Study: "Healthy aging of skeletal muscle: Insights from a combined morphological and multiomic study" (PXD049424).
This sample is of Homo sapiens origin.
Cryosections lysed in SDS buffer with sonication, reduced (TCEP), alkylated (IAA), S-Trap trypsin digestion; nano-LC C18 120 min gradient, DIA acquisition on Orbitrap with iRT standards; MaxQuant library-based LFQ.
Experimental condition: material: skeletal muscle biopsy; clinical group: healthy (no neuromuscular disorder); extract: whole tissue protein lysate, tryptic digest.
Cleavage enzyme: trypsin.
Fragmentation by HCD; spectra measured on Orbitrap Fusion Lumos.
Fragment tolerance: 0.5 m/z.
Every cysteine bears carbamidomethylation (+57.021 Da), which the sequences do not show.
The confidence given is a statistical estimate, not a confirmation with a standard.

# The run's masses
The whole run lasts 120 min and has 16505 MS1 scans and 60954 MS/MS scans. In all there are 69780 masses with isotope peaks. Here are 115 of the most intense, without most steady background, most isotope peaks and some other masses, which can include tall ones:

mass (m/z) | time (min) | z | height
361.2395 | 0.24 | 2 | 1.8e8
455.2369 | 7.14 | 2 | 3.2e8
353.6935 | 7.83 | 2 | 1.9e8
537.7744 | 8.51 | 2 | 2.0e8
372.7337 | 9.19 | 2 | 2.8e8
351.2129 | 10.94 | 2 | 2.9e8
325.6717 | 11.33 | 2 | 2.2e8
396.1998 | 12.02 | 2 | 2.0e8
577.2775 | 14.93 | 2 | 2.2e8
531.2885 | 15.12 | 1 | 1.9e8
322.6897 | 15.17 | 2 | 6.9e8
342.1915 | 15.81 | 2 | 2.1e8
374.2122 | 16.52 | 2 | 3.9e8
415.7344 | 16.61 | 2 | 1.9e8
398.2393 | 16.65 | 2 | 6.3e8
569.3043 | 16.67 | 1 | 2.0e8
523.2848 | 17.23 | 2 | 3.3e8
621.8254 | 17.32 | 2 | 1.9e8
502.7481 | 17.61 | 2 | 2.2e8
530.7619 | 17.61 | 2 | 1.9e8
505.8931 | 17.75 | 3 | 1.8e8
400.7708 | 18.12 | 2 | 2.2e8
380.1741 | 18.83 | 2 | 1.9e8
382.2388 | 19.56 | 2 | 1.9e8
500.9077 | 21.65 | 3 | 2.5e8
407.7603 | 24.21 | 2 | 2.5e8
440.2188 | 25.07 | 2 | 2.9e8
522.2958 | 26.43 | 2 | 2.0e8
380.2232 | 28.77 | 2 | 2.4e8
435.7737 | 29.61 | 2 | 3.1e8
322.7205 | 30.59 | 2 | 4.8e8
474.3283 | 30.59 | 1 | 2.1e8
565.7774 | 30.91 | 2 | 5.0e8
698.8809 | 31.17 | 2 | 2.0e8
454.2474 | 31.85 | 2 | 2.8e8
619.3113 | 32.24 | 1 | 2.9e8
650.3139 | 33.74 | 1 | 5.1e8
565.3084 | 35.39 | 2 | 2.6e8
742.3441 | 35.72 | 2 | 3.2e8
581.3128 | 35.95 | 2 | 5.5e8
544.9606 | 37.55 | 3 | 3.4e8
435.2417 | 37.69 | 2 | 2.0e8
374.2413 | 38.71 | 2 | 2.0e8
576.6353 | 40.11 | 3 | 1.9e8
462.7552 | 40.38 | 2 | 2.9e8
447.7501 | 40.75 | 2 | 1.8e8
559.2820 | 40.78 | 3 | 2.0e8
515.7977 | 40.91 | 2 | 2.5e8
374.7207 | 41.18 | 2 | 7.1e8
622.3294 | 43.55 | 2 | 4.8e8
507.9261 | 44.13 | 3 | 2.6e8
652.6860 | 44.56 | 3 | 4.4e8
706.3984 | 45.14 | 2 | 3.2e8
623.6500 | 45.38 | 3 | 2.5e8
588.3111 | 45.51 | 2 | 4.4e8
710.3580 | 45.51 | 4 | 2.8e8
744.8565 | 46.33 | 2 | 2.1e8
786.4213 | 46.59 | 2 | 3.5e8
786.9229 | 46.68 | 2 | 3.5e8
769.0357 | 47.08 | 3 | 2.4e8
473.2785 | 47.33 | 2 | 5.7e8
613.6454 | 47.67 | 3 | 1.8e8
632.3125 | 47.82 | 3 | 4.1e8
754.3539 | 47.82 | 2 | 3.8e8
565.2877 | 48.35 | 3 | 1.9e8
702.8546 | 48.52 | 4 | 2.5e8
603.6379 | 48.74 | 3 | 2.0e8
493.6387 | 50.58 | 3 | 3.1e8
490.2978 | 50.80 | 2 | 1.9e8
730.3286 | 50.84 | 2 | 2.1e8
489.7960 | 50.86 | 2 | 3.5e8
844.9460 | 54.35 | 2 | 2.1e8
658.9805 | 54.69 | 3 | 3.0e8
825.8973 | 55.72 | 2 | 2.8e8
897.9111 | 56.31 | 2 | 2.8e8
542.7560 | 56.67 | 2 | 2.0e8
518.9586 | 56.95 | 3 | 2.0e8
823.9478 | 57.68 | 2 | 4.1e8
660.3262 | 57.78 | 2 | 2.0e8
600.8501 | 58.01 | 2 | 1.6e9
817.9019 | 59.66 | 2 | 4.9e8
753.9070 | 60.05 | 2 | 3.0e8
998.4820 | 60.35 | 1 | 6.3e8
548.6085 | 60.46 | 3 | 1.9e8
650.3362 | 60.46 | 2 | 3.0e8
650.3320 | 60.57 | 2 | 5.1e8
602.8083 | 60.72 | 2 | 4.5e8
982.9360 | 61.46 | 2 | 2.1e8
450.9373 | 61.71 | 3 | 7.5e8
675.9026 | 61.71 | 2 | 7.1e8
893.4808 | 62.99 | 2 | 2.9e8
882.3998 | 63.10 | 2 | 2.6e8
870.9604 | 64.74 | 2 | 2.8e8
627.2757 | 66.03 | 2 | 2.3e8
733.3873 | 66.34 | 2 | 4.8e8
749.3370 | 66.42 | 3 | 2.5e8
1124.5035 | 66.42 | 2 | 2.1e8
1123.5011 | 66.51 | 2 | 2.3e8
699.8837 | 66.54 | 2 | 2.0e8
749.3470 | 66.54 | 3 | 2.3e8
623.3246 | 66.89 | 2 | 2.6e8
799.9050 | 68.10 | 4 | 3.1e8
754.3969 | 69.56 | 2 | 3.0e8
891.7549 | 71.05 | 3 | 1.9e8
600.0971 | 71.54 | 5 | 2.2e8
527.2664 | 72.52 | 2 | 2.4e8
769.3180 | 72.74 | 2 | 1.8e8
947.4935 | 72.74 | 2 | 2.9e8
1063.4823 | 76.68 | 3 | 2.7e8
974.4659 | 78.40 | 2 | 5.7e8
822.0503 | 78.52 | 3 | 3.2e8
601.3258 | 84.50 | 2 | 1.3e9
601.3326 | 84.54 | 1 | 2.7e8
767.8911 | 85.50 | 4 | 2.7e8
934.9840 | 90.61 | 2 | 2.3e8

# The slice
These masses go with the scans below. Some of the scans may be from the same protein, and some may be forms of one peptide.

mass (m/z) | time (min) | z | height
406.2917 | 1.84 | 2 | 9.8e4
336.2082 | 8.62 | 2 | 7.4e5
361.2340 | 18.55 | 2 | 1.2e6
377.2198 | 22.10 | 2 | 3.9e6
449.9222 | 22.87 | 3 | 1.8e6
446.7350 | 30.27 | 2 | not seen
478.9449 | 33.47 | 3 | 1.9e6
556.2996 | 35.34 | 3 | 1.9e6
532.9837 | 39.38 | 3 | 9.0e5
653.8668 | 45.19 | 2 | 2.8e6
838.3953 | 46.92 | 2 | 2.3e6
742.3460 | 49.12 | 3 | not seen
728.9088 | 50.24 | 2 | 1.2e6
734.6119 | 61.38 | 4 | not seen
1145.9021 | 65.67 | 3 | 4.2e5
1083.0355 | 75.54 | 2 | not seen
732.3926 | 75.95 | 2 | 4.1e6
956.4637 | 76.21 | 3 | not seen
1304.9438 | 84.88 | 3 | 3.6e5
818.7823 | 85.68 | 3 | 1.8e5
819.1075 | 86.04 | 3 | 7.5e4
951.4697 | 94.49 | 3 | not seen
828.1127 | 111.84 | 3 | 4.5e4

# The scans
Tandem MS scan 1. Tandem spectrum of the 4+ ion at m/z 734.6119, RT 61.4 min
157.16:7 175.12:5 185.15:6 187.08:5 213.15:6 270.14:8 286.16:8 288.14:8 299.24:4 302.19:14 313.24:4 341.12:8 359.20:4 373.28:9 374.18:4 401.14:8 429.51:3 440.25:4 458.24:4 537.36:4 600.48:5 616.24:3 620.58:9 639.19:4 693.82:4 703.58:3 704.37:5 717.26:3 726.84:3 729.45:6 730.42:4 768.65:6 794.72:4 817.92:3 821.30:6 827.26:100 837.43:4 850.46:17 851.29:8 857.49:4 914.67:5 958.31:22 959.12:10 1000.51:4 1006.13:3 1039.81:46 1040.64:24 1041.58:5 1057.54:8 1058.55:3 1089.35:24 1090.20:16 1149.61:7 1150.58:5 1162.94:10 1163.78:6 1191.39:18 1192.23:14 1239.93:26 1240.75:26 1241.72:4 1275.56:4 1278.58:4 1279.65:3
Peptide: VGETAPGFVYSEYEKEYEKEQALIR (99%)
Fragment annotation: 175.12 (y1) | 270.14 (y2-18) | 286.16 (b3) | 288.14 (y2) | 401.14 (y3) | 440.25 (b5-18) | 458.24 (b5) | 600.48 (y5) | 729.45 (y6) | 768.65 (y12(2+)) | 857.49 (y7) | 914.67 (y14(2+)) | 958.31 (y15(2+)) | 1039.81 (y16(2+) or b18(2+)) | 1089.35 (y17(2+)) | 1149.61 (y9) | 1150.58 (y9 M+1) | 1162.94 (y18(2+)) | 1191.39 (y19(2+)) | 1239.93 (y20(2+)) | 1278.58 (y10) | 1279.65 (y10 M+1)

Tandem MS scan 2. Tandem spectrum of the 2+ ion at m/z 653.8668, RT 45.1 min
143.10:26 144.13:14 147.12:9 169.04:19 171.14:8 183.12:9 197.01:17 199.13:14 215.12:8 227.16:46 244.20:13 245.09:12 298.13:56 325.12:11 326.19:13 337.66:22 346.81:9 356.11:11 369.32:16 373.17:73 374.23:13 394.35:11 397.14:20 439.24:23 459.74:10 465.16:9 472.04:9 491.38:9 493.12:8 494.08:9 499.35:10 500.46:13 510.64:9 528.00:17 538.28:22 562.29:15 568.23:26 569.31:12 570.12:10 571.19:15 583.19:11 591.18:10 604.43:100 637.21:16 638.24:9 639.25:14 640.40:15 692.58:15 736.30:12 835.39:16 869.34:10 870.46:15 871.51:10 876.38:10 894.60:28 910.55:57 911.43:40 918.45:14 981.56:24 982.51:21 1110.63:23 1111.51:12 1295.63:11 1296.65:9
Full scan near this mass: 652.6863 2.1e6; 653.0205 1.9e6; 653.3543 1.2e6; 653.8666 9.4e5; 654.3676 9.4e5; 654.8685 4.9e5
Peptide: VPEAPIEVVPEK (99%)
Fragment annotation: 147.12 (y1) | 169.04 (a2) | 197.01 (b2) | 298.13 (a3) | 326.19 (b3) | 356.11 (y3-17) | 373.17 (y3) | 374.23 (y3 M+1) | 397.14 (b4) | 472.04 (y4) | 491.38 (y9(2+)) | 494.08 (b5) | 571.19 (y5) | 604.43 (y11(2+)) | 736.30 (b7) | 835.39 (b8) | 910.55 (y8) | 911.43 (y8 M+1) | 981.56 (y9) | 1110.63 (y10) | 1111.51 (y10 M+1)

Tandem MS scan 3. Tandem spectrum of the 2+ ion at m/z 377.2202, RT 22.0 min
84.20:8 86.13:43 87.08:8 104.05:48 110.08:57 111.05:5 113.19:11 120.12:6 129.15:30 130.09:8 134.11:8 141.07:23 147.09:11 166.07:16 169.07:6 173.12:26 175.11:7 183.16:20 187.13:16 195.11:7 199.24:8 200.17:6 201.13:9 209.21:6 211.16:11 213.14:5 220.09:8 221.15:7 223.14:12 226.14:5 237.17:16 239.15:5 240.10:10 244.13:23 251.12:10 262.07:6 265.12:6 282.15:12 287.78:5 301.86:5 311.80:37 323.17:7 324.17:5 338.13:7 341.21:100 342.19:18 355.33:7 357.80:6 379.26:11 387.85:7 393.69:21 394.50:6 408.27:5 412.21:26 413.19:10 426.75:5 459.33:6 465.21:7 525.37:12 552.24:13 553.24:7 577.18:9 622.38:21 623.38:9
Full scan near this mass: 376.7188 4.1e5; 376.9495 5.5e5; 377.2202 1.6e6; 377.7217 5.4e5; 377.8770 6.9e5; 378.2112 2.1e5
Peptide: MPLAPPK (99%)
Fragment annotation: 86.13 (imm(L/I)) | 129.15 (y1-18) | 147.09 (y1) | 201.13 (a2) | 211.16 (b2-18) | 226.14 (y2-18) | 244.13 (y2) | 311.80 (y6(2+)) | 323.17 (y3-18) | 341.21 (y3) | 342.19 (b3) | 412.21 (y4) | 525.37 (y5) | 622.38 (y6) | 623.38 (y6 M+1)

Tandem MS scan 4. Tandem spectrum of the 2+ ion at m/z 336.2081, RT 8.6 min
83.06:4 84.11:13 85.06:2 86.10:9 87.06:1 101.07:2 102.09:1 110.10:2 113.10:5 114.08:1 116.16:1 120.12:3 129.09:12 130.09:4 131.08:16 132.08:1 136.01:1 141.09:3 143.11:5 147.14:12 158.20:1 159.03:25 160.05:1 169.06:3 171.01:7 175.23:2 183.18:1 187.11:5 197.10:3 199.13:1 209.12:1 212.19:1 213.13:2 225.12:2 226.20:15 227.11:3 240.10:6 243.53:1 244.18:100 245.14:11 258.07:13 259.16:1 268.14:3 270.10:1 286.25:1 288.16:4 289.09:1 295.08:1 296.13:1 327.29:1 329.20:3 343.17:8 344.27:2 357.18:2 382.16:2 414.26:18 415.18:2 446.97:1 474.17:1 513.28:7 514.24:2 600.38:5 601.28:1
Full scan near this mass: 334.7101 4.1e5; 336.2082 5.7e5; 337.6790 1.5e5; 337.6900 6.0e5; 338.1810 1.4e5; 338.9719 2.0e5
Peptide: ASVAVPK (99%)
Fragment annotation: 129.09 (y1-18) | 131.08 (a2) | 141.09 (b2-18) | 147.14 (y1) | 159.03 (b2) | 226.20 (y2-18) | 240.10 (b3-18) | 244.18 (y2) | 258.07 (b3) | 329.20 (b4) | 343.17 (y3) | 414.26 (y4) | 415.18 (y4 M+1) | 513.28 (y5) | 514.24 (y5 M+1) | 600.38 (y6) | 601.28 (y6 M+1)

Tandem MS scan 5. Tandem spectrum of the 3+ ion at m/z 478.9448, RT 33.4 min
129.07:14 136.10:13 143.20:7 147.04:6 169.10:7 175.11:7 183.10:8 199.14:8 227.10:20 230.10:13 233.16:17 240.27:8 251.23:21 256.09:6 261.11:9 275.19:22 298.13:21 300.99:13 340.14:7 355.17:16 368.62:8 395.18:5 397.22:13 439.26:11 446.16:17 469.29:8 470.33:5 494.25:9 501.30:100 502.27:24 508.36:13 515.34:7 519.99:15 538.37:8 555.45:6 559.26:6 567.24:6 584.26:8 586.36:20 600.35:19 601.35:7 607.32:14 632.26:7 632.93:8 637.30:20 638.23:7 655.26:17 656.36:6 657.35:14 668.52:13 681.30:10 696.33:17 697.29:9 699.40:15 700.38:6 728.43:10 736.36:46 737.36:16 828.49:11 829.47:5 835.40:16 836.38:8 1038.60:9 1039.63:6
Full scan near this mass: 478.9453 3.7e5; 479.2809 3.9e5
Against scan 2, the neutral mass is about 128.09 Da heavier. The peaks in common include scan 2's b4, b5, b7, b8 and y1. Moved by the same mass, divided by the ion's charge: scan 2's y3 to 501.30 (y4 here), y4 to 600.35 (y5 here), y5 to 699.40 (y6 here), y8 to 1038.60 (y9 here), y9(2+) to 555.45 (y10(2+) here).
Peptide: VPEAPIEVVPEKK (99%)
Fragment annotation: 129.07 (y1-18) | 147.04 (y1) | 169.10 (a2) | 251.23 (y4(2+)) | 275.19 (y2) | 298.13 (a3) | 368.62 (b7(2+)) | 397.22 (b4) | 446.16 (y12(3+)) | 494.25 (b5) | 501.30 (y4) | 502.27 (y4 M+1) | 519.99 (y9(2+)) | 555.45 (y10(2+)) | 600.35 (y5) | 601.35 (y5 M+1) | 607.32 (b6) | 668.52 (y12(2+)) | 699.40 (y6) | 700.38 (y6 M+1) | 736.36 (b7) | 737.36 (b7 M+1) | 828.49 (y7) | 829.47 (y7 M+1) | 835.40 (b8) | 836.38 (b8 M+1) | 1038.60 (y9) | 1039.63 (y9 M+1)

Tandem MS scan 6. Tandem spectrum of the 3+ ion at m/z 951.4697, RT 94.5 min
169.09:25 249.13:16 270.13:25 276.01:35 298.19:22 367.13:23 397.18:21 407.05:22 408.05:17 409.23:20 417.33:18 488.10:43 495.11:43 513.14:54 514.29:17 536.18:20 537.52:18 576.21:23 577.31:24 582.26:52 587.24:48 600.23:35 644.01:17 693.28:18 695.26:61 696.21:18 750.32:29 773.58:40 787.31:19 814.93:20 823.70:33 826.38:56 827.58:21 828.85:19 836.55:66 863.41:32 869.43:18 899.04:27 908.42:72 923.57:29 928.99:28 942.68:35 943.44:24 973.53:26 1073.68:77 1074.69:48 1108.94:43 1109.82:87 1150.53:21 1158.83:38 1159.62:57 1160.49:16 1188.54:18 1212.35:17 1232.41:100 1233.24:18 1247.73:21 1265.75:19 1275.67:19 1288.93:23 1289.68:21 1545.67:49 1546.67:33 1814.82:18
Peptide: ED(-h2o)GTQSLIIVPATPSDSGEWTVVAQNR (40%) or EDGT(-h2o)QSLIIVPATPSDSGEWTVVAQNR (30%) or E(-h2o)DGTQSLIIVPATPSDSGEWTVVAQNR (20%)
Localization is not certain.
Fragment annotation (first sequence): 367.13 (b4-18) | 417.33 (y3) | 488.10 (y4) | 495.11 (b5-18) | 513.14 (b5) | 514.29 (b5 M+1) | 582.26 (b6-18) | 587.24 (y5) | 600.23 (b6) | 695.26 (b7-18) | 773.58 (y14(2+)) | 787.31 (y7) | 814.93 (y15-18(2+)) | 823.70 (y15(2+)) | 826.38 (b8) | 899.04 (y17-18(2+)) | 908.42 (y17(2+)) | 973.53 (y8) | 1159.62 (y10) | 1160.49 (y10 M+1) | 1188.54 (b12-18) | 1289.68 (b13-18) | 1545.67 (y14) | 1546.67 (y14 M+1) | 1814.82 (y17)

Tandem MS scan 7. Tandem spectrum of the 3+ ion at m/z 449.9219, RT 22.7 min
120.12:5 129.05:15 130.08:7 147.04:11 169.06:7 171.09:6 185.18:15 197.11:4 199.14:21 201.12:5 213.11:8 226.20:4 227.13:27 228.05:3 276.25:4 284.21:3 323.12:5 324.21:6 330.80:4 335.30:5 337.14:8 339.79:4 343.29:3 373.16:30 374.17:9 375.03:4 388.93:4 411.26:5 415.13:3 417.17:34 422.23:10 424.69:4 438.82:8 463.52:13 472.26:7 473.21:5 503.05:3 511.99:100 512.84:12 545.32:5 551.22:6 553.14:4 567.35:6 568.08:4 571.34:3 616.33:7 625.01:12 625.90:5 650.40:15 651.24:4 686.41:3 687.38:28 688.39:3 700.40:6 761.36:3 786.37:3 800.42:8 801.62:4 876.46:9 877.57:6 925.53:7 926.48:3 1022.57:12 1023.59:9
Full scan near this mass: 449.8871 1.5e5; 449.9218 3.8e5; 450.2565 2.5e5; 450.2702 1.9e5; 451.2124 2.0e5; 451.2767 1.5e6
Peptide: VPEPPKEVVPEK (99%)
Fragment annotation: 129.05 (y1-18) | 147.04 (y1) | 169.06 (a2) | 197.11 (b2) | 276.25 (y2) | 373.16 (y3) | 374.17 (y3 M+1) | 417.17 (y11(3+)) | 438.82 (b8(2+)) | 463.52 (y8(2+)) | 472.26 (y4) | 511.99 (y9(2+)) | 571.34 (y5) | 625.01 (y11(2+)) | 700.40 (y6) | 876.46 (b8) | 877.57 (b8 M+1) | 925.53 (y8) | 926.48 (y8 M+1) | 1022.57 (y9) | 1023.59 (y9 M+1)

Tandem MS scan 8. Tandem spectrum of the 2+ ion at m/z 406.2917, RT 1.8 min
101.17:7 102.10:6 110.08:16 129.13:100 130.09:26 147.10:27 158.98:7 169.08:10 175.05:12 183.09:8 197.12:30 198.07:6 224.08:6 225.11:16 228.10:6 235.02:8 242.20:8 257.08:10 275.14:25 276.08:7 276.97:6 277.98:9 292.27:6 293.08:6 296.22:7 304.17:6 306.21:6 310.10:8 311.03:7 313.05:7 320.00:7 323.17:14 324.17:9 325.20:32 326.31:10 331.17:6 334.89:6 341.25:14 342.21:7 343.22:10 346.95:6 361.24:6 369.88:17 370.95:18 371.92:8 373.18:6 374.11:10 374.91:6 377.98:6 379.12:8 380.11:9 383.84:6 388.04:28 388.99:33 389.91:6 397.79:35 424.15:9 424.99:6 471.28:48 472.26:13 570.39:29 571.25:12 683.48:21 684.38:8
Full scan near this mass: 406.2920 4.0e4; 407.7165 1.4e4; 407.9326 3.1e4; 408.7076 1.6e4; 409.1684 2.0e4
Peptide: KLVPVKK (99%)
Fragment annotation: 101.17 (a1) | 129.13 (y1-18) | 147.10 (y1) | 224.08 (b2-18) | 225.11 (b2-17) | 242.20 (b2) | 275.14 (y2) | 323.17 (b3-18) | 341.25 (b3) | 471.28 (y4) | 472.26 (y4 M+1) | 570.39 (y5) | 571.25 (y5 M+1) | 683.48 (y6) | 684.38 (y6 M+1)

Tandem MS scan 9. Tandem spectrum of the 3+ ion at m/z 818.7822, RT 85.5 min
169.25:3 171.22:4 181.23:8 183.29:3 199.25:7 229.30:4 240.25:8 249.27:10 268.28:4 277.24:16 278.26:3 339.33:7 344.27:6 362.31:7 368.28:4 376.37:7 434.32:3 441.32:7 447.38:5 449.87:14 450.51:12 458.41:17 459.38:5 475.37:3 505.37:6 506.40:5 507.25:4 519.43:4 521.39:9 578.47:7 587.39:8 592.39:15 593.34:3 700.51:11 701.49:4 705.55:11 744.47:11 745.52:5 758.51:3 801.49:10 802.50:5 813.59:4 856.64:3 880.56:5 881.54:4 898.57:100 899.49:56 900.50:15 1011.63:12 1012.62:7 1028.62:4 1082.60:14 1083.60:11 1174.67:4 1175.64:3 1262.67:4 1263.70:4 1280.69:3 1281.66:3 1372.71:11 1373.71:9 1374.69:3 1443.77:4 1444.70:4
Peptide: LYVEPAAPLGAPTYIPTLEPVSR (99%)
Fragment annotation: 181.23 (y3(2+)) | 249.27 (a2) | 277.24 (b2) | 344.27 (y3-17) | 376.37 (b3) | 441.32 (y4-17) | 449.87 (y8(2+)) | 458.41 (y4) | 459.38 (y4 M+1) | 505.37 (b4) | 587.39 (y5) | 700.51 (y6) | 701.49 (y6 M+1) | 744.47 (b7) | 745.52 (b7 M+1) | 801.49 (y7) | 802.50 (y7 M+1) | 880.56 (y8-18) | 898.57 (y8) | 899.49 (y8 M+1) | 1011.63 (y9 or b10) | 1082.60 (b11) | 1083.60 (b11 M+1) | 1174.67 (y10) | 1175.64 (y10 M+1) | 1280.69 (b13) | 1281.66 (b13 M+1) | 1372.71 (y12) | 1373.71 (y12 M+1)

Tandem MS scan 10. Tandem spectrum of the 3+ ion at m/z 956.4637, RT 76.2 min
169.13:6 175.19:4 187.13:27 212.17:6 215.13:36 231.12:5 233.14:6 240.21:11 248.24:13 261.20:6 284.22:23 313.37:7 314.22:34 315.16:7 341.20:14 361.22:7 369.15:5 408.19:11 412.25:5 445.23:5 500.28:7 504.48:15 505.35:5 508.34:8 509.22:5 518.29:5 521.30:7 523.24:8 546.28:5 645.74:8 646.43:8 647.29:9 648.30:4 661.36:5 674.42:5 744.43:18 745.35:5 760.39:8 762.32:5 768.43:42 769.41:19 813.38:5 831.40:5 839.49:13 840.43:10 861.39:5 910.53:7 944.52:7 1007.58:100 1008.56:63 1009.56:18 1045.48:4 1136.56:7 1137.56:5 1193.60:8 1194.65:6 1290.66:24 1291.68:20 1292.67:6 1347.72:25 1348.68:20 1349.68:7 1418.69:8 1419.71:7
Peptide: DVVMTDTSLTEEQAGPGEPAAPYFITK (99%)
Fragment annotation: 187.13 (a2) | 215.13 (b2) | 231.12 (y2-17) | 248.24 (y2) | 314.22 (b3) | 361.22 (y3) | 445.23 (b4) | 504.48 (y9(2+)) | 508.34 (y4) | 518.29 (a5) | 546.28 (b5) | 645.74 (y12(2+)) | 661.36 (b6) | 674.42 (y13(2+)) | 744.43 (b7-18) | 745.35 (b7-18 M+1) | 762.32 (b7) | 768.43 (y6) | 769.41 (y6 M+1) | 831.40 (b8-18) | 839.49 (y7) | 910.53 (y8) | 1007.58 (y9) | 1008.56 (y9 M+1) | 1045.48 (b10-18) | 1136.56 (y10) | 1137.56 (y10 M+1) | 1193.60 (y11) | 1194.65 (y11 M+1) | 1290.66 (y12) | 1291.68 (y12 M+1) | 1347.72 (y13) | 1348.68 (y13 M+1) | 1418.69 (y14) | 1419.71 (y14 M+1)

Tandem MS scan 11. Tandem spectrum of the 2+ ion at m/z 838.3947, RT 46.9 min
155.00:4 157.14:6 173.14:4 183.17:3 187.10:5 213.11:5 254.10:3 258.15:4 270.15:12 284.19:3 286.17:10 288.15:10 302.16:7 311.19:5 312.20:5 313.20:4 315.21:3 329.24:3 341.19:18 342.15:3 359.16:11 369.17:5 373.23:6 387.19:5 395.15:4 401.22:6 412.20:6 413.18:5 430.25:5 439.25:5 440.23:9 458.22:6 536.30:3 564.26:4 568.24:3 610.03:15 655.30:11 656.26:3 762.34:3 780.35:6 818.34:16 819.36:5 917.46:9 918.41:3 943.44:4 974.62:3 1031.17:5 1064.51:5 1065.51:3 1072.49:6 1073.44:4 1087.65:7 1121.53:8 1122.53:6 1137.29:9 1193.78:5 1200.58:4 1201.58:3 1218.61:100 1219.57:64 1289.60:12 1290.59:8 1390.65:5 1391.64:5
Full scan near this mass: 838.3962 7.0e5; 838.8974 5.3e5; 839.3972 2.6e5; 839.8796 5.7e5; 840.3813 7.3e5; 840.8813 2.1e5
Against scan 1, the neutral mass is about 1259.64 Da lighter. Recurring here: scan 1's b3 and b5. Shifted by that mass, divided by the ion's charge: scan 1's y20(2+) to 610.03 (y10(2+) here).
Peptide: VGETAPGFVYSEYEK (99%)
Fragment annotation: 157.14 (b2) | 286.17 (b3) | 359.16 (a4) | 369.17 (b4-18) | 387.19 (b4) | 430.25 (a5) | 439.25 (y3) | 440.23 (b5-18) | 458.22 (b5) | 568.24 (y4) | 610.03 (y10(2+)) | 655.30 (y5) | 656.26 (y5 M+1) | 818.34 (y6) | 819.36 (y6 M+1) | 917.46 (y7) | 918.41 (y7 M+1) | 1064.51 (y8) | 1065.51 (y8 M+1) | 1121.53 (y9) | 1122.53 (y9 M+1) | 1200.58 (y10-18) | 1218.61 (y10) | 1219.57 (y10 M+1) | 1289.60 (y11) | 1290.59 (y11 M+1) | 1390.65 (y12) | 1391.64 (y12 M+1)

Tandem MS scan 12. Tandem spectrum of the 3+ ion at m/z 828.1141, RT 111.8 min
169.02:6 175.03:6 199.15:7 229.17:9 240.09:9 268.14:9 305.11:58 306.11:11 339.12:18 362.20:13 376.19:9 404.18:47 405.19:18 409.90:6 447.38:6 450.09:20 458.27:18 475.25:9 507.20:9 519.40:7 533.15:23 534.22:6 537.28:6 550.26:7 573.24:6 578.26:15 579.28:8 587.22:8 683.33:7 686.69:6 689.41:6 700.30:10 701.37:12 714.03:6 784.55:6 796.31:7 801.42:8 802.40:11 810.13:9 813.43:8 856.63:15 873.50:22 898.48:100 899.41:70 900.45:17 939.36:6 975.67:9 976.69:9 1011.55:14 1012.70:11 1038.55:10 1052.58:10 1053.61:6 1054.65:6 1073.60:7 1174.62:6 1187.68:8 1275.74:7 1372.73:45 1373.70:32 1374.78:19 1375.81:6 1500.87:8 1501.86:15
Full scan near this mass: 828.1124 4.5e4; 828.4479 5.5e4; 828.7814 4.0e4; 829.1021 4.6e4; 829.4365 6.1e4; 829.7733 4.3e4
Relative to scan 9, the neutral mass is about 28.00 Da heavier. Recurring here: scan 9's y4, y5, y6, y7, y8, y10 and y12. Shifted by that mass: that scan's b2 to 305.11, b3 to 404.18, b4 to 533.15.
Peptide: (fo)-LYVEPAAPLGAPTYIPTLEPVSR (90%)
Fragment annotation: 175.03 (y1) | 305.11 (b2) | 376.19 (a3) | 404.18 (b3) | 405.19 (b3 M+1) | 458.27 (y4) | 533.15 (b4) | 534.22 (b4 M+1) | 587.22 (y5) | 700.30 (y6) | 701.37 (b6) | 801.42 (y7) | 898.48 (y8) | 899.41 (y8 M+1) | 975.67 (y19(2+)) | 1011.55 (y9) | 1012.70 (y9 M+1) | 1052.58 (b20-18(2+)) | 1174.62 (y10) | 1275.74 (y11) | 1372.73 (y12) | 1373.70 (y12 M+1) | 1500.87 (y14)

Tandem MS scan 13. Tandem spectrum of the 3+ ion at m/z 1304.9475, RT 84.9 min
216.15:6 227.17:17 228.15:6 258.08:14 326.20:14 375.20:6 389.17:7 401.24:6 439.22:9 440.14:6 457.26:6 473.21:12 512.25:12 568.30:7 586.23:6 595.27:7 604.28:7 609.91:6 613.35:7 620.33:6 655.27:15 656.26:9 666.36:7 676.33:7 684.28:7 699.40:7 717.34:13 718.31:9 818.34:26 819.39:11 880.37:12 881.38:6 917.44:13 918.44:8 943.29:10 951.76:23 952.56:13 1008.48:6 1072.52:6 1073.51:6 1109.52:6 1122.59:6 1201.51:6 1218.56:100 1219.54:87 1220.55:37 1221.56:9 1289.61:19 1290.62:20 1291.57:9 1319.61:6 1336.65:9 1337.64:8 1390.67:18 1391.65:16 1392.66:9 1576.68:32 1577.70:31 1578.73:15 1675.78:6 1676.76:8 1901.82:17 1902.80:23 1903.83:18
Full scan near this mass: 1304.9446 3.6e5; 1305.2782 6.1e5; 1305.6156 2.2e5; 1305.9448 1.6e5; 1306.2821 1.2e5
Peptide: SQQEMLYQTQ(deam)VTAFVQEPKVGETAPGFVYSEYEK (35%) or SQQEMLYQTQVTAFVQEPKVGETAPGFVYSEYEK picked at isotope +1 (30%) or SQQEMLYQTQVTAFVQ(deam)EPKVGETAPGFVYSEYEK (25%)
The extra dalton could be deamidation or an isotope peak.
Fragment annotation (first sequence): 216.15 (b2) | 258.08 (y2-18) | 326.20 (b3-18) | 439.22 (y3) | 473.21 (b4) | 568.30 (y4) | 586.23 (b5-18) | 604.28 (b5) | 609.91 (y10(2+)) | 655.27 (y5) | 699.40 (b6-18) | 717.34 (b6) | 818.34 (y6) | 819.39 (y6 M+1) | 880.37 (b7) | 881.38 (b7 M+1) | 917.44 (y7) | 918.44 (y7 M+1) | 1008.48 (b8) | 1109.52 (b9) | 1201.51 (y10-17) | 1218.56 (y10) | 1219.54 (y10 M+1) | 1289.61 (y11) | 1319.61 (b11-18) | 1390.67 (y12) | 1391.65 (y12 M+1) | 1576.68 (y14) | 1577.70 (y14 M+1) | 1675.78 (y15)

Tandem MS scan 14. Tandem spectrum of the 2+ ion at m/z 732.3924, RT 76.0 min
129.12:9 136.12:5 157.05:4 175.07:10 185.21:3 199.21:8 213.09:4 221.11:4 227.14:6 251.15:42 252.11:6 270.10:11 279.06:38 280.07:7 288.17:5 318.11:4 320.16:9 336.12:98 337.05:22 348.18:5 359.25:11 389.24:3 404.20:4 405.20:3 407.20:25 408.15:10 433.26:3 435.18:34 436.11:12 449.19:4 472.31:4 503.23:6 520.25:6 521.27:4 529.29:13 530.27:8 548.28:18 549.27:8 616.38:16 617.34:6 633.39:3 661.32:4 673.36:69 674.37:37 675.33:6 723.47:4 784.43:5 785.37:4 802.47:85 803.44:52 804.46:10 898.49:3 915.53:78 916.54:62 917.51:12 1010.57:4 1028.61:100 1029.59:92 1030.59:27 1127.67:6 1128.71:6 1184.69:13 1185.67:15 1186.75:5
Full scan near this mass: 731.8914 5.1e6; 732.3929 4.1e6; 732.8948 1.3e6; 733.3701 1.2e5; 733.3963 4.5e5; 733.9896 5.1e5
Peptide: DYGVLLEGSGLALR picked at isotope +1 (90%)
Fragment annotation: 136.12 (imm(Y)) | 157.05 (y1-18) | 175.07 (y1) | 251.15 (a2) | 270.10 (y2-18) | 279.06 (b2) | 288.17 (y2) | 318.11 (b3-18) | 336.12 (b3) | 359.25 (y3) | 407.20 (a4) | 435.18 (b4) | 436.11 (b4 M+1) | 472.31 (y4) | 520.25 (a5) | 529.29 (y5) | 548.28 (b5) | 549.27 (b5 M+1) | 616.38 (y6) | 617.34 (y6 M+1) | 633.39 (a6) | 661.32 (b6) | 673.36 (y7) | 674.37 (y7 M+1) | 784.43 (y8-18) | 802.47 (y8) | 803.44 (y8 M+1) | 898.49 (y9-17) | 915.53 (y9) | 1010.57 (y10-18) | 1028.61 (y10) | 1127.67 (y11) | 1184.69 (y12)

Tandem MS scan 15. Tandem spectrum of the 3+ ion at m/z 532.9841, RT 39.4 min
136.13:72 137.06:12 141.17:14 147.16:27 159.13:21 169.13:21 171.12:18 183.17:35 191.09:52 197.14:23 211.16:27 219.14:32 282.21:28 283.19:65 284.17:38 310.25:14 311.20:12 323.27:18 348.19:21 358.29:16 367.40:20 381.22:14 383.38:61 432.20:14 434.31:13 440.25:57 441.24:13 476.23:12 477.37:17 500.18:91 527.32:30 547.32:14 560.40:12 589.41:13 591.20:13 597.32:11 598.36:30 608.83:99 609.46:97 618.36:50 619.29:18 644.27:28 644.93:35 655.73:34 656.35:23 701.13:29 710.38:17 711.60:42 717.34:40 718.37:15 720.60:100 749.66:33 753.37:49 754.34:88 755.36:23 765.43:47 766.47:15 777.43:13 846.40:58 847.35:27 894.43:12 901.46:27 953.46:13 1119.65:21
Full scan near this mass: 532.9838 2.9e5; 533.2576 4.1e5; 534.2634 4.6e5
Peptide: VPLAPPKEPEVPPVK (99%)
Fragment annotation: 147.16 (y1) | 169.13 (a2) | 197.14 (b2) | 282.21 (a3) | 310.25 (b3) | 381.22 (b4) | 383.38 (y7(2+)) | 440.25 (y4) | 441.24 (y4 M+1) | 500.18 (y14(3+)) | 527.32 (prec-18(3+)) | 547.32 (a6) | 560.40 (y10(2+)) | 608.83 (y11(2+)) | 644.27 (y12(2+)) | 701.13 (y13(2+)) | 749.66 (y14(2+)) | 765.43 (y7) | 766.47 (y7 M+1) | 894.43 (y8) | 1119.65 (y10)

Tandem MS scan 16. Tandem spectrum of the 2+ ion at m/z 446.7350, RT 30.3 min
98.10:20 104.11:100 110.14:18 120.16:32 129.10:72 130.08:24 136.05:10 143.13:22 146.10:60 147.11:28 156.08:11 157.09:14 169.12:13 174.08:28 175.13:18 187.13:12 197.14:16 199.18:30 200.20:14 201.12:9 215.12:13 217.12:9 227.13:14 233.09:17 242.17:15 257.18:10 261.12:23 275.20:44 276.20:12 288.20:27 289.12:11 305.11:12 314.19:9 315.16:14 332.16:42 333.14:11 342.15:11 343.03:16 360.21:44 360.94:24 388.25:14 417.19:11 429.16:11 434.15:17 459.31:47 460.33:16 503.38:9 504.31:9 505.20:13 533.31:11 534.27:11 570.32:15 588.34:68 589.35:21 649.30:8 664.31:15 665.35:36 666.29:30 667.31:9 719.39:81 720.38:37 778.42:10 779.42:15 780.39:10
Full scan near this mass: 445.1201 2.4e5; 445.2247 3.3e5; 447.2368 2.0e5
Peptide: (ac)-MMEAIKK (99%)
Fragment annotation: 104.11 (imm(M)) | 129.10 (y1-18) | 146.10 (a1) | 147.11 (y1) | 174.08 (b1) | 257.18 (y2-18) | 275.20 (y2) | 305.11 (b2) | 360.21 (y6(2+)) | 388.25 (y3) | 434.15 (b3) | 459.31 (y4) | 460.33 (y4 M+1) | 505.20 (b4) | 570.32 (y5-18) | 588.34 (y5) | 589.35 (y5 M+1) | 719.39 (y6) | 720.38 (y6 M+1)

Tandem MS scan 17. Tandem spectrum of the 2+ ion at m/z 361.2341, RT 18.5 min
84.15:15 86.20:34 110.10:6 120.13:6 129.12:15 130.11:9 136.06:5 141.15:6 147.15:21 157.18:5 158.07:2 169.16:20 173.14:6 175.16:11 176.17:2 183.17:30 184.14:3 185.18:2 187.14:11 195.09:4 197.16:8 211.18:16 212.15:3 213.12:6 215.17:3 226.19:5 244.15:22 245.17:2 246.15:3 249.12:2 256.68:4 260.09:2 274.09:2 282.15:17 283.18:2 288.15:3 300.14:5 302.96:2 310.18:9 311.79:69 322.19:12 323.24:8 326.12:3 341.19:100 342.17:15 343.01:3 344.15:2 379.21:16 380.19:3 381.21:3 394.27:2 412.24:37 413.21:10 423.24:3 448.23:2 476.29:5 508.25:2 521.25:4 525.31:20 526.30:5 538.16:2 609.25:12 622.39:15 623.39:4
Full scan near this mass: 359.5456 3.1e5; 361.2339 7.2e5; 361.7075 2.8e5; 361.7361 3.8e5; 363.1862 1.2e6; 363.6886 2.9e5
Against scan 15, the neutral mass is about 875.48 Da lighter. The peaks in common include that scan's b2, b3, b4 and y1. Shifted by that mass, divided by the ion's charge: scan 15's y10 to 244.15 (y2 here), y14(2+) to 311.79 (y6(2+) here).
Peptide: VPLAPPK (99%)
Fragment annotation: 86.20 (imm(L/I)) | 129.12 (y1-18) | 147.15 (y1) | 169.16 (a2) | 197.16 (b2) | 226.19 (y2-18) | 244.15 (y2) | 282.15 (a3) | 310.18 (b3) | 311.79 (y6(2+)) | 341.19 (y3) | 381.21 (b4) | 412.24 (y4) | 413.21 (y4 M+1) | 525.31 (y5) | 526.30 (y5 M+1) | 622.39 (y6) | 623.39 (y6 M+1)

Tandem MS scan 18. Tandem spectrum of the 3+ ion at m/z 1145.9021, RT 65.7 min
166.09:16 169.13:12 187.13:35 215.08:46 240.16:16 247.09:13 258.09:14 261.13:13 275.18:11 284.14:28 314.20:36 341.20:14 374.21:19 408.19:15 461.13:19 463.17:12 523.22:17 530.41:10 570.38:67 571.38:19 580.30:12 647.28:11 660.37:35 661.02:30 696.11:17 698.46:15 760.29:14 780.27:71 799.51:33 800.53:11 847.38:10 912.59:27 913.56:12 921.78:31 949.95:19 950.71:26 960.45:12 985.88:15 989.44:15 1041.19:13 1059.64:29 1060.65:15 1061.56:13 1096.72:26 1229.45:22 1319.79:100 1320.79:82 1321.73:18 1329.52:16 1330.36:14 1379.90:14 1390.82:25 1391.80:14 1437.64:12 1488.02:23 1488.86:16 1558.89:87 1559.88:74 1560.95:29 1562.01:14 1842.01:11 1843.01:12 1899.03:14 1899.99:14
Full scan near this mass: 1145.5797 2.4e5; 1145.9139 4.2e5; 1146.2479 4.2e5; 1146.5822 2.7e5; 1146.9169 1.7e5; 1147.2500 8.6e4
Peptide: DVVM(ox)TDTSLTEEQ(deam)AGPGEPAAPYFITKPVVQK (55%) or DVVM(ox)TDTSLTEEQAGPGEPAAPYFITKPVVQK picked at isotope +1 (25%) or anything else (20%)
The extra dalton could be deamidation or an isotope peak.
Fragment annotation (first sequence): 187.13 (a2) | 215.08 (b2) | 258.09 (y2-17) | 275.18 (y2) | 314.20 (b3) | 374.21 (y3) | 461.13 (b4) | 530.41 (y9(2+)) | 570.38 (y5) | 571.38 (y5 M+1) | 660.37 (y11(2+)) | 696.11 (y12(2+)) | 698.46 (y6) | 760.29 (b7-18) | 780.27 (y14(2+)) | 799.51 (y7) | 800.53 (y7 M+1) | 847.38 (b8-18) | 912.59 (y8) | 913.56 (y8 M+1) | 921.78 (y17(2+)) | 949.95 (y18(2+)) | 960.45 (b9-18) | 985.88 (y19(2+)) | 1059.64 (y9) | 1060.65 (y9 M+1) | 1229.45 (y23(2+)) | 1319.79 (y11) | 1320.79 (y11 M+1) | 1329.52 (y25(2+)) | 1390.82 (y12) | 1391.80 (y12 M+1) | 1437.64 (y27(2+)) | 1558.89 (y14) | 1559.88 (y14 M+1) | 1842.01 (y17) | 1843.01 (y17 M+1) | 1899.03 (y18) | 1899.99 (y18 M+1)

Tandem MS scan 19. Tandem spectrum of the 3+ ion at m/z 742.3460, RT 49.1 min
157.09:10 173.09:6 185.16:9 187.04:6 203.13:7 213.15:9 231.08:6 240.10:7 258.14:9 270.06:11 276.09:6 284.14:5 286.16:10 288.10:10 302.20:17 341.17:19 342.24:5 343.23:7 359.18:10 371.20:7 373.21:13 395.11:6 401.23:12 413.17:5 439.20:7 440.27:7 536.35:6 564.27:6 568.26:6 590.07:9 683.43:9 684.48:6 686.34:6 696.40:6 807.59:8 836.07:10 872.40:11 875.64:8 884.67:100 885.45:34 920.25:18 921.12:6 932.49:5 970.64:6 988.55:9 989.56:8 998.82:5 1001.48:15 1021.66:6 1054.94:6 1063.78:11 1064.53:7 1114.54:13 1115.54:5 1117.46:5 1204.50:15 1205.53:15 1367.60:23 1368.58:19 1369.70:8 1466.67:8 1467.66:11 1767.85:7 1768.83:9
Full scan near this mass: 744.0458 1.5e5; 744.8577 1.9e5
Relative to scan 11, this peptide measures about 549.24 Da heavier. Recurring here: that scan's b2, b3, y3 and y4. Moved by the same mass, divided by the ion's charge: scan 11's y5 to 1204.50 (y9 here), y6 to 1367.60 (y10 here), y7 to 1466.67 (y11 here), y10 to 1767.85 (y14 here), y10(2+) to 884.67 (y14(2+) here).
Peptide: VGETAPGFVYSEYEKEYEK (99%)
Fragment annotation: 157.09 (b2) | 258.14 (a3 or y2-18) | 276.09 (y2) | 286.16 (b3) | 359.18 (a4) | 413.17 (y6(2+)) | 439.20 (y3) | 440.27 (b5-18) | 568.26 (y4) | 590.07 (y14(3+)) | 696.40 (y5) | 807.59 (y12(2+)) | 836.07 (y13(2+)) | 884.67 (y14(2+)) | 920.25 (y15(2+)) | 988.55 (y7) | 1021.66 (b10) | 1063.78 (y18(2+)) | 1117.46 (y8) | 1204.50 (y9) | 1367.60 (y10) | 1368.58 (y10 M+1) | 1466.67 (y11) | 1767.85 (y14) | 1768.83 (b16-18)

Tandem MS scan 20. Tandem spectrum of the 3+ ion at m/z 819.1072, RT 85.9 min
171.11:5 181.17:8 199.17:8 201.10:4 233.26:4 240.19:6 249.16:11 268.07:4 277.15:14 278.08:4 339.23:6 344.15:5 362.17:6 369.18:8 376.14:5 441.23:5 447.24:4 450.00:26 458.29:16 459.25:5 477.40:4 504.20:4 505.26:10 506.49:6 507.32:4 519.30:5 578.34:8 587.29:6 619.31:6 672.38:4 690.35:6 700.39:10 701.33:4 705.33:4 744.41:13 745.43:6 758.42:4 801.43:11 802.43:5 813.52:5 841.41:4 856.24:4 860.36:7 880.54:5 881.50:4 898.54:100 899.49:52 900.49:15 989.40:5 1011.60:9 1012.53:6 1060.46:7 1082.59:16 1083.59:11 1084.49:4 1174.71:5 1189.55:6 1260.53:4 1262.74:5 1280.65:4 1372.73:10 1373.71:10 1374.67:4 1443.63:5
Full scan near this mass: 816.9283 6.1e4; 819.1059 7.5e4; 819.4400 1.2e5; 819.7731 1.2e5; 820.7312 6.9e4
Peptide: LYVEPAAPLGAPTYIPTLEPVSR picked at isotope +1 (70%) or anything else (30%)
Fragment annotation: 181.17 (y3(2+)) | 249.16 (a2) | 277.15 (b2) | 344.15 (y3-17) | 376.14 (b3) | 441.23 (y4-17) | 450.00 (y8(2+)) | 458.29 (y4) | 459.25 (y4 M+1) | 505.26 (b4) | 587.29 (y5) | 700.39 (y6) | 701.33 (y6 M+1) | 744.41 (b7) | 745.43 (b7 M+1) | 801.43 (y7) | 802.43 (y7 M+1) | 841.41 (b8) | 880.54 (y8-18) | 898.54 (y8) | 899.49 (y8 M+1) | 1011.60 (y9) | 1012.53 (y9 M+1) | 1082.59 (b11) | 1083.59 (b11 M+1) | 1174.71 (y10) | 1262.74 (b13-18) | 1280.65 (b13) | 1372.73 (y12) | 1373.71 (y12 M+1)

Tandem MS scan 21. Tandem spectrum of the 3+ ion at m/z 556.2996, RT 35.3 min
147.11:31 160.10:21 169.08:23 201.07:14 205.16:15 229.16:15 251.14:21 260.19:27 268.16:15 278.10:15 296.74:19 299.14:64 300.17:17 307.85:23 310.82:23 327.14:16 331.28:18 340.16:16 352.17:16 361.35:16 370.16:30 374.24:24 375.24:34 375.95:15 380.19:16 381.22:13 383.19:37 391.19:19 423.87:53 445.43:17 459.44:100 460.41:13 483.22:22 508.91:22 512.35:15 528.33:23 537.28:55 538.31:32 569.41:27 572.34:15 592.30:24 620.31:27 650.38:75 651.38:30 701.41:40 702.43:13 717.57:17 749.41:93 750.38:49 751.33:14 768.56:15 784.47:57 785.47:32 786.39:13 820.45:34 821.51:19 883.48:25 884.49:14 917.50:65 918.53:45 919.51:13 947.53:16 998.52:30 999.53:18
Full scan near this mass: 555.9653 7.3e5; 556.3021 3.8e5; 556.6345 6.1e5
Peptide: VAAKNALESYT(-h2o)YNIK (85%) or anything else (15%)
Fragment annotation: 147.11 (y1) | 260.19 (y2) | 278.10 (b6(2+)) | 310.82 (y5(2+)) | 370.16 (b4) | 374.24 (y3) | 537.28 (y4) | 592.30 (y10(2+)) | 620.31 (y5) | 784.47 (y14(2+))

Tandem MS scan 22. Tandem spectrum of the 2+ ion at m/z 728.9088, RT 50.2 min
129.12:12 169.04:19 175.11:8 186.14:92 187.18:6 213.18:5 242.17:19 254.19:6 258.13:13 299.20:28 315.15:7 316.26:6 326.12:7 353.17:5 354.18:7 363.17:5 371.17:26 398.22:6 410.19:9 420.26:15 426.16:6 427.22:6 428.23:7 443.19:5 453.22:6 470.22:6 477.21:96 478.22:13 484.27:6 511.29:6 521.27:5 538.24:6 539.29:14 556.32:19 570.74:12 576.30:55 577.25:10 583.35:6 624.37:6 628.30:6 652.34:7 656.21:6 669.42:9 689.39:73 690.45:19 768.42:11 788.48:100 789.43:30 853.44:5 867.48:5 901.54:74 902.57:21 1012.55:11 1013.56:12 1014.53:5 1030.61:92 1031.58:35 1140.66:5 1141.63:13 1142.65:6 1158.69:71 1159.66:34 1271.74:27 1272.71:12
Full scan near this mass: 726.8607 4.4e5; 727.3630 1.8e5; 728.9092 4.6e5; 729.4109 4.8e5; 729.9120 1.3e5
Peptide: GQIQEIVLVGGSTR (99%)
Fragment annotation: 169.04 (b2-17) | 175.11 (y1) | 186.14 (b2) | 258.13 (y2-18) | 299.20 (b3) | 363.17 (y3) | 410.19 (b4-17) | 420.26 (y4) | 427.22 (b4) | 477.21 (y5) | 478.22 (y5 M+1) | 538.24 (b5-18) | 539.29 (b5-17) | 556.32 (b5) | 576.30 (y6) | 577.25 (y6 M+1) | 652.34 (b6-17) | 669.42 (b6) | 689.39 (y7) | 690.45 (y7 M+1) | 768.42 (b7) | 788.48 (y8) | 789.43 (y8 M+1) | 853.44 (a8) | 901.54 (y9) | 902.57 (y9 M+1) | 1012.55 (y10-18) | 1013.56 (y10-17) | 1014.53 (y10-17 M+1) | 1030.61 (y10) | 1031.58 (y10 M+1) | 1140.66 (y11-18) | 1141.63 (y11-17) | 1142.65 (y11-17 M+1) | 1158.69 (y11) | 1159.66 (y11 M+1) | 1271.74 (y12) | 1272.71 (y12 M+1)

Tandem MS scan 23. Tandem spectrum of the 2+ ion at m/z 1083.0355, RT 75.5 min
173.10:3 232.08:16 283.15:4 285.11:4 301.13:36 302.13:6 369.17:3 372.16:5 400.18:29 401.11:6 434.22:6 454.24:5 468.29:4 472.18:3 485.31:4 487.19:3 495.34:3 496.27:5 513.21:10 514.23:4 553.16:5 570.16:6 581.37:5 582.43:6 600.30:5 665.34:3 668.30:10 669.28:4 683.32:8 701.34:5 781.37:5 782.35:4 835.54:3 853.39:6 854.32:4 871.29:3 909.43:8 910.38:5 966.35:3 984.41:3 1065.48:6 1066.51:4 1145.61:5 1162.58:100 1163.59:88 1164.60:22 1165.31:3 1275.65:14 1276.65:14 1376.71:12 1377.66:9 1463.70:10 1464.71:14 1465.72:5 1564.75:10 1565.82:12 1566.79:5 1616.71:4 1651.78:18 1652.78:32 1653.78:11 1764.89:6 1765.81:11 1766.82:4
Peptide: DGQVISTSTLPGVQ(deam)ISFSDGR (80%) or DGQVISTSTLPGVQISFSDGR picked at isotope +1 (10%)
The extra dalton could be deamidation or an isotope peak.
Fragment annotation (first sequence): 173.10 (b2) | 232.08 (y2) | 283.15 (b3-18) | 301.13 (b3) | 372.16 (a4) | 400.18 (b4) | 401.11 (b4 M+1) | 434.22 (y4) | 485.31 (a5) | 495.34 (b5-18) | 496.27 (b5-17) | 513.21 (b5) | 514.23 (b5 M+1) | 581.37 (y5) | 600.30 (b6) | 668.30 (y6) | 669.28 (y6 M+1) | 683.32 (b7-18) | 701.34 (b7) | 781.37 (y7) | 871.29 (b9-18) | 910.38 (y8) | 984.41 (b10-18) | 1145.61 (y11-18) | 1163.59 (y11) | 1164.60 (y11 M+1) | 1276.65 (y12) | 1377.66 (y13) | 1464.71 (y14) | 1465.72 (y14 M+1) | 1565.82 (y15) | 1652.78 (y16) | 1653.78 (y16 M+1) | 1765.81 (y17) | 1766.82 (y17 M+1)

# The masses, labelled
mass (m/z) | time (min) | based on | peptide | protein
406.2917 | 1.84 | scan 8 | KLVPVKK | a variant or close relative of TTN
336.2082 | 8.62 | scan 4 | ASVAVPK | a variant or close relative of TTN
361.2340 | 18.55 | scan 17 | VPLAPPK | a variant or close relative of TTN
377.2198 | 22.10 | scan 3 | MPLAPPK | a variant or close relative of TTN
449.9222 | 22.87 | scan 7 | VPEPPKEVVPEK | a variant or close relative of TTN
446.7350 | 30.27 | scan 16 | (ac)-MMEAIKK | TPM3
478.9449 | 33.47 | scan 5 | VPEAPIEVVPEKK | a variant or close relative of TTN
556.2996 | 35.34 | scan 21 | VAAKNALESYT(-h2o)YNIK | HSPA2
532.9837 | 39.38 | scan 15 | VPLAPPKEPEVPPVK | a variant or close relative of TTN
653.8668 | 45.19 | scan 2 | VPEAPIEVVPEK | a variant or close relative of TTN
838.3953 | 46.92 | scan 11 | VGETAPGFVYSEYEK | TTN
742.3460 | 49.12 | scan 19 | VGETAPGFVYSEYEKEYEK | TTN
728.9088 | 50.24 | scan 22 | GQIQEIVLVGGSTR | HSPA2
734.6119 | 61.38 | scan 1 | VGETAPGFVYSEYEKEYEKEQALIR | TTN
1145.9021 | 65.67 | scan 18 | DVVM(ox)TDTSLTEEQ(deam)AGPGEPAAPYFITKPVVQK (uncertain) | TTN, if the peptide is right
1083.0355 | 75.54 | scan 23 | DGQVISTSTLPGVQ(deam)ISFSDGR (uncertain) | TTN
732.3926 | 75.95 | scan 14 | DYGVLLEGSGLALR picked at isotope +1 | PRDX3
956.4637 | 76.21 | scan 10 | DVVMTDTSLTEEQAGPGEPAAPYFITK | TTN
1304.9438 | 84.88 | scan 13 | SQQEMLYQTQ(deam)VTAFVQEPKVGETAPGFVYSEYEK (uncertain) | TTN
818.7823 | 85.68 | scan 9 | LYVEPAAPLGAPTYIPTLEPVSR | TTN
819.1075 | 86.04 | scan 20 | LYVEPAAPLGAPTYIPTLEPVSR picked at isotope +1 (uncertain) | TTN, if the peptide is right
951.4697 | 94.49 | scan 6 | ED(-h2o)GTQSLIIVPATPSDSGEWTVVAQNR (site uncertain) | TTN
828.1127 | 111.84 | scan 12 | (fo)-LYVEPAAPLGAPTYIPTLEPVSR | TTN

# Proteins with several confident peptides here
- Scans 1, 2, 3, 4, 5, 6, 7, 8, 9, 10, 11, 12, 13, 15, 17, 19 and 23: 16 peptides of Titin (TTN, Q8WZ42) or of its close relatives. Scans 18 and 20 may belong here too.
- Scans 21 and 22: 2 peptides of Heat shock-related 70 kDa protein 2 (HSPA2, P54652). These scans cover residues 332-345 and 539-553 of its 639 residues.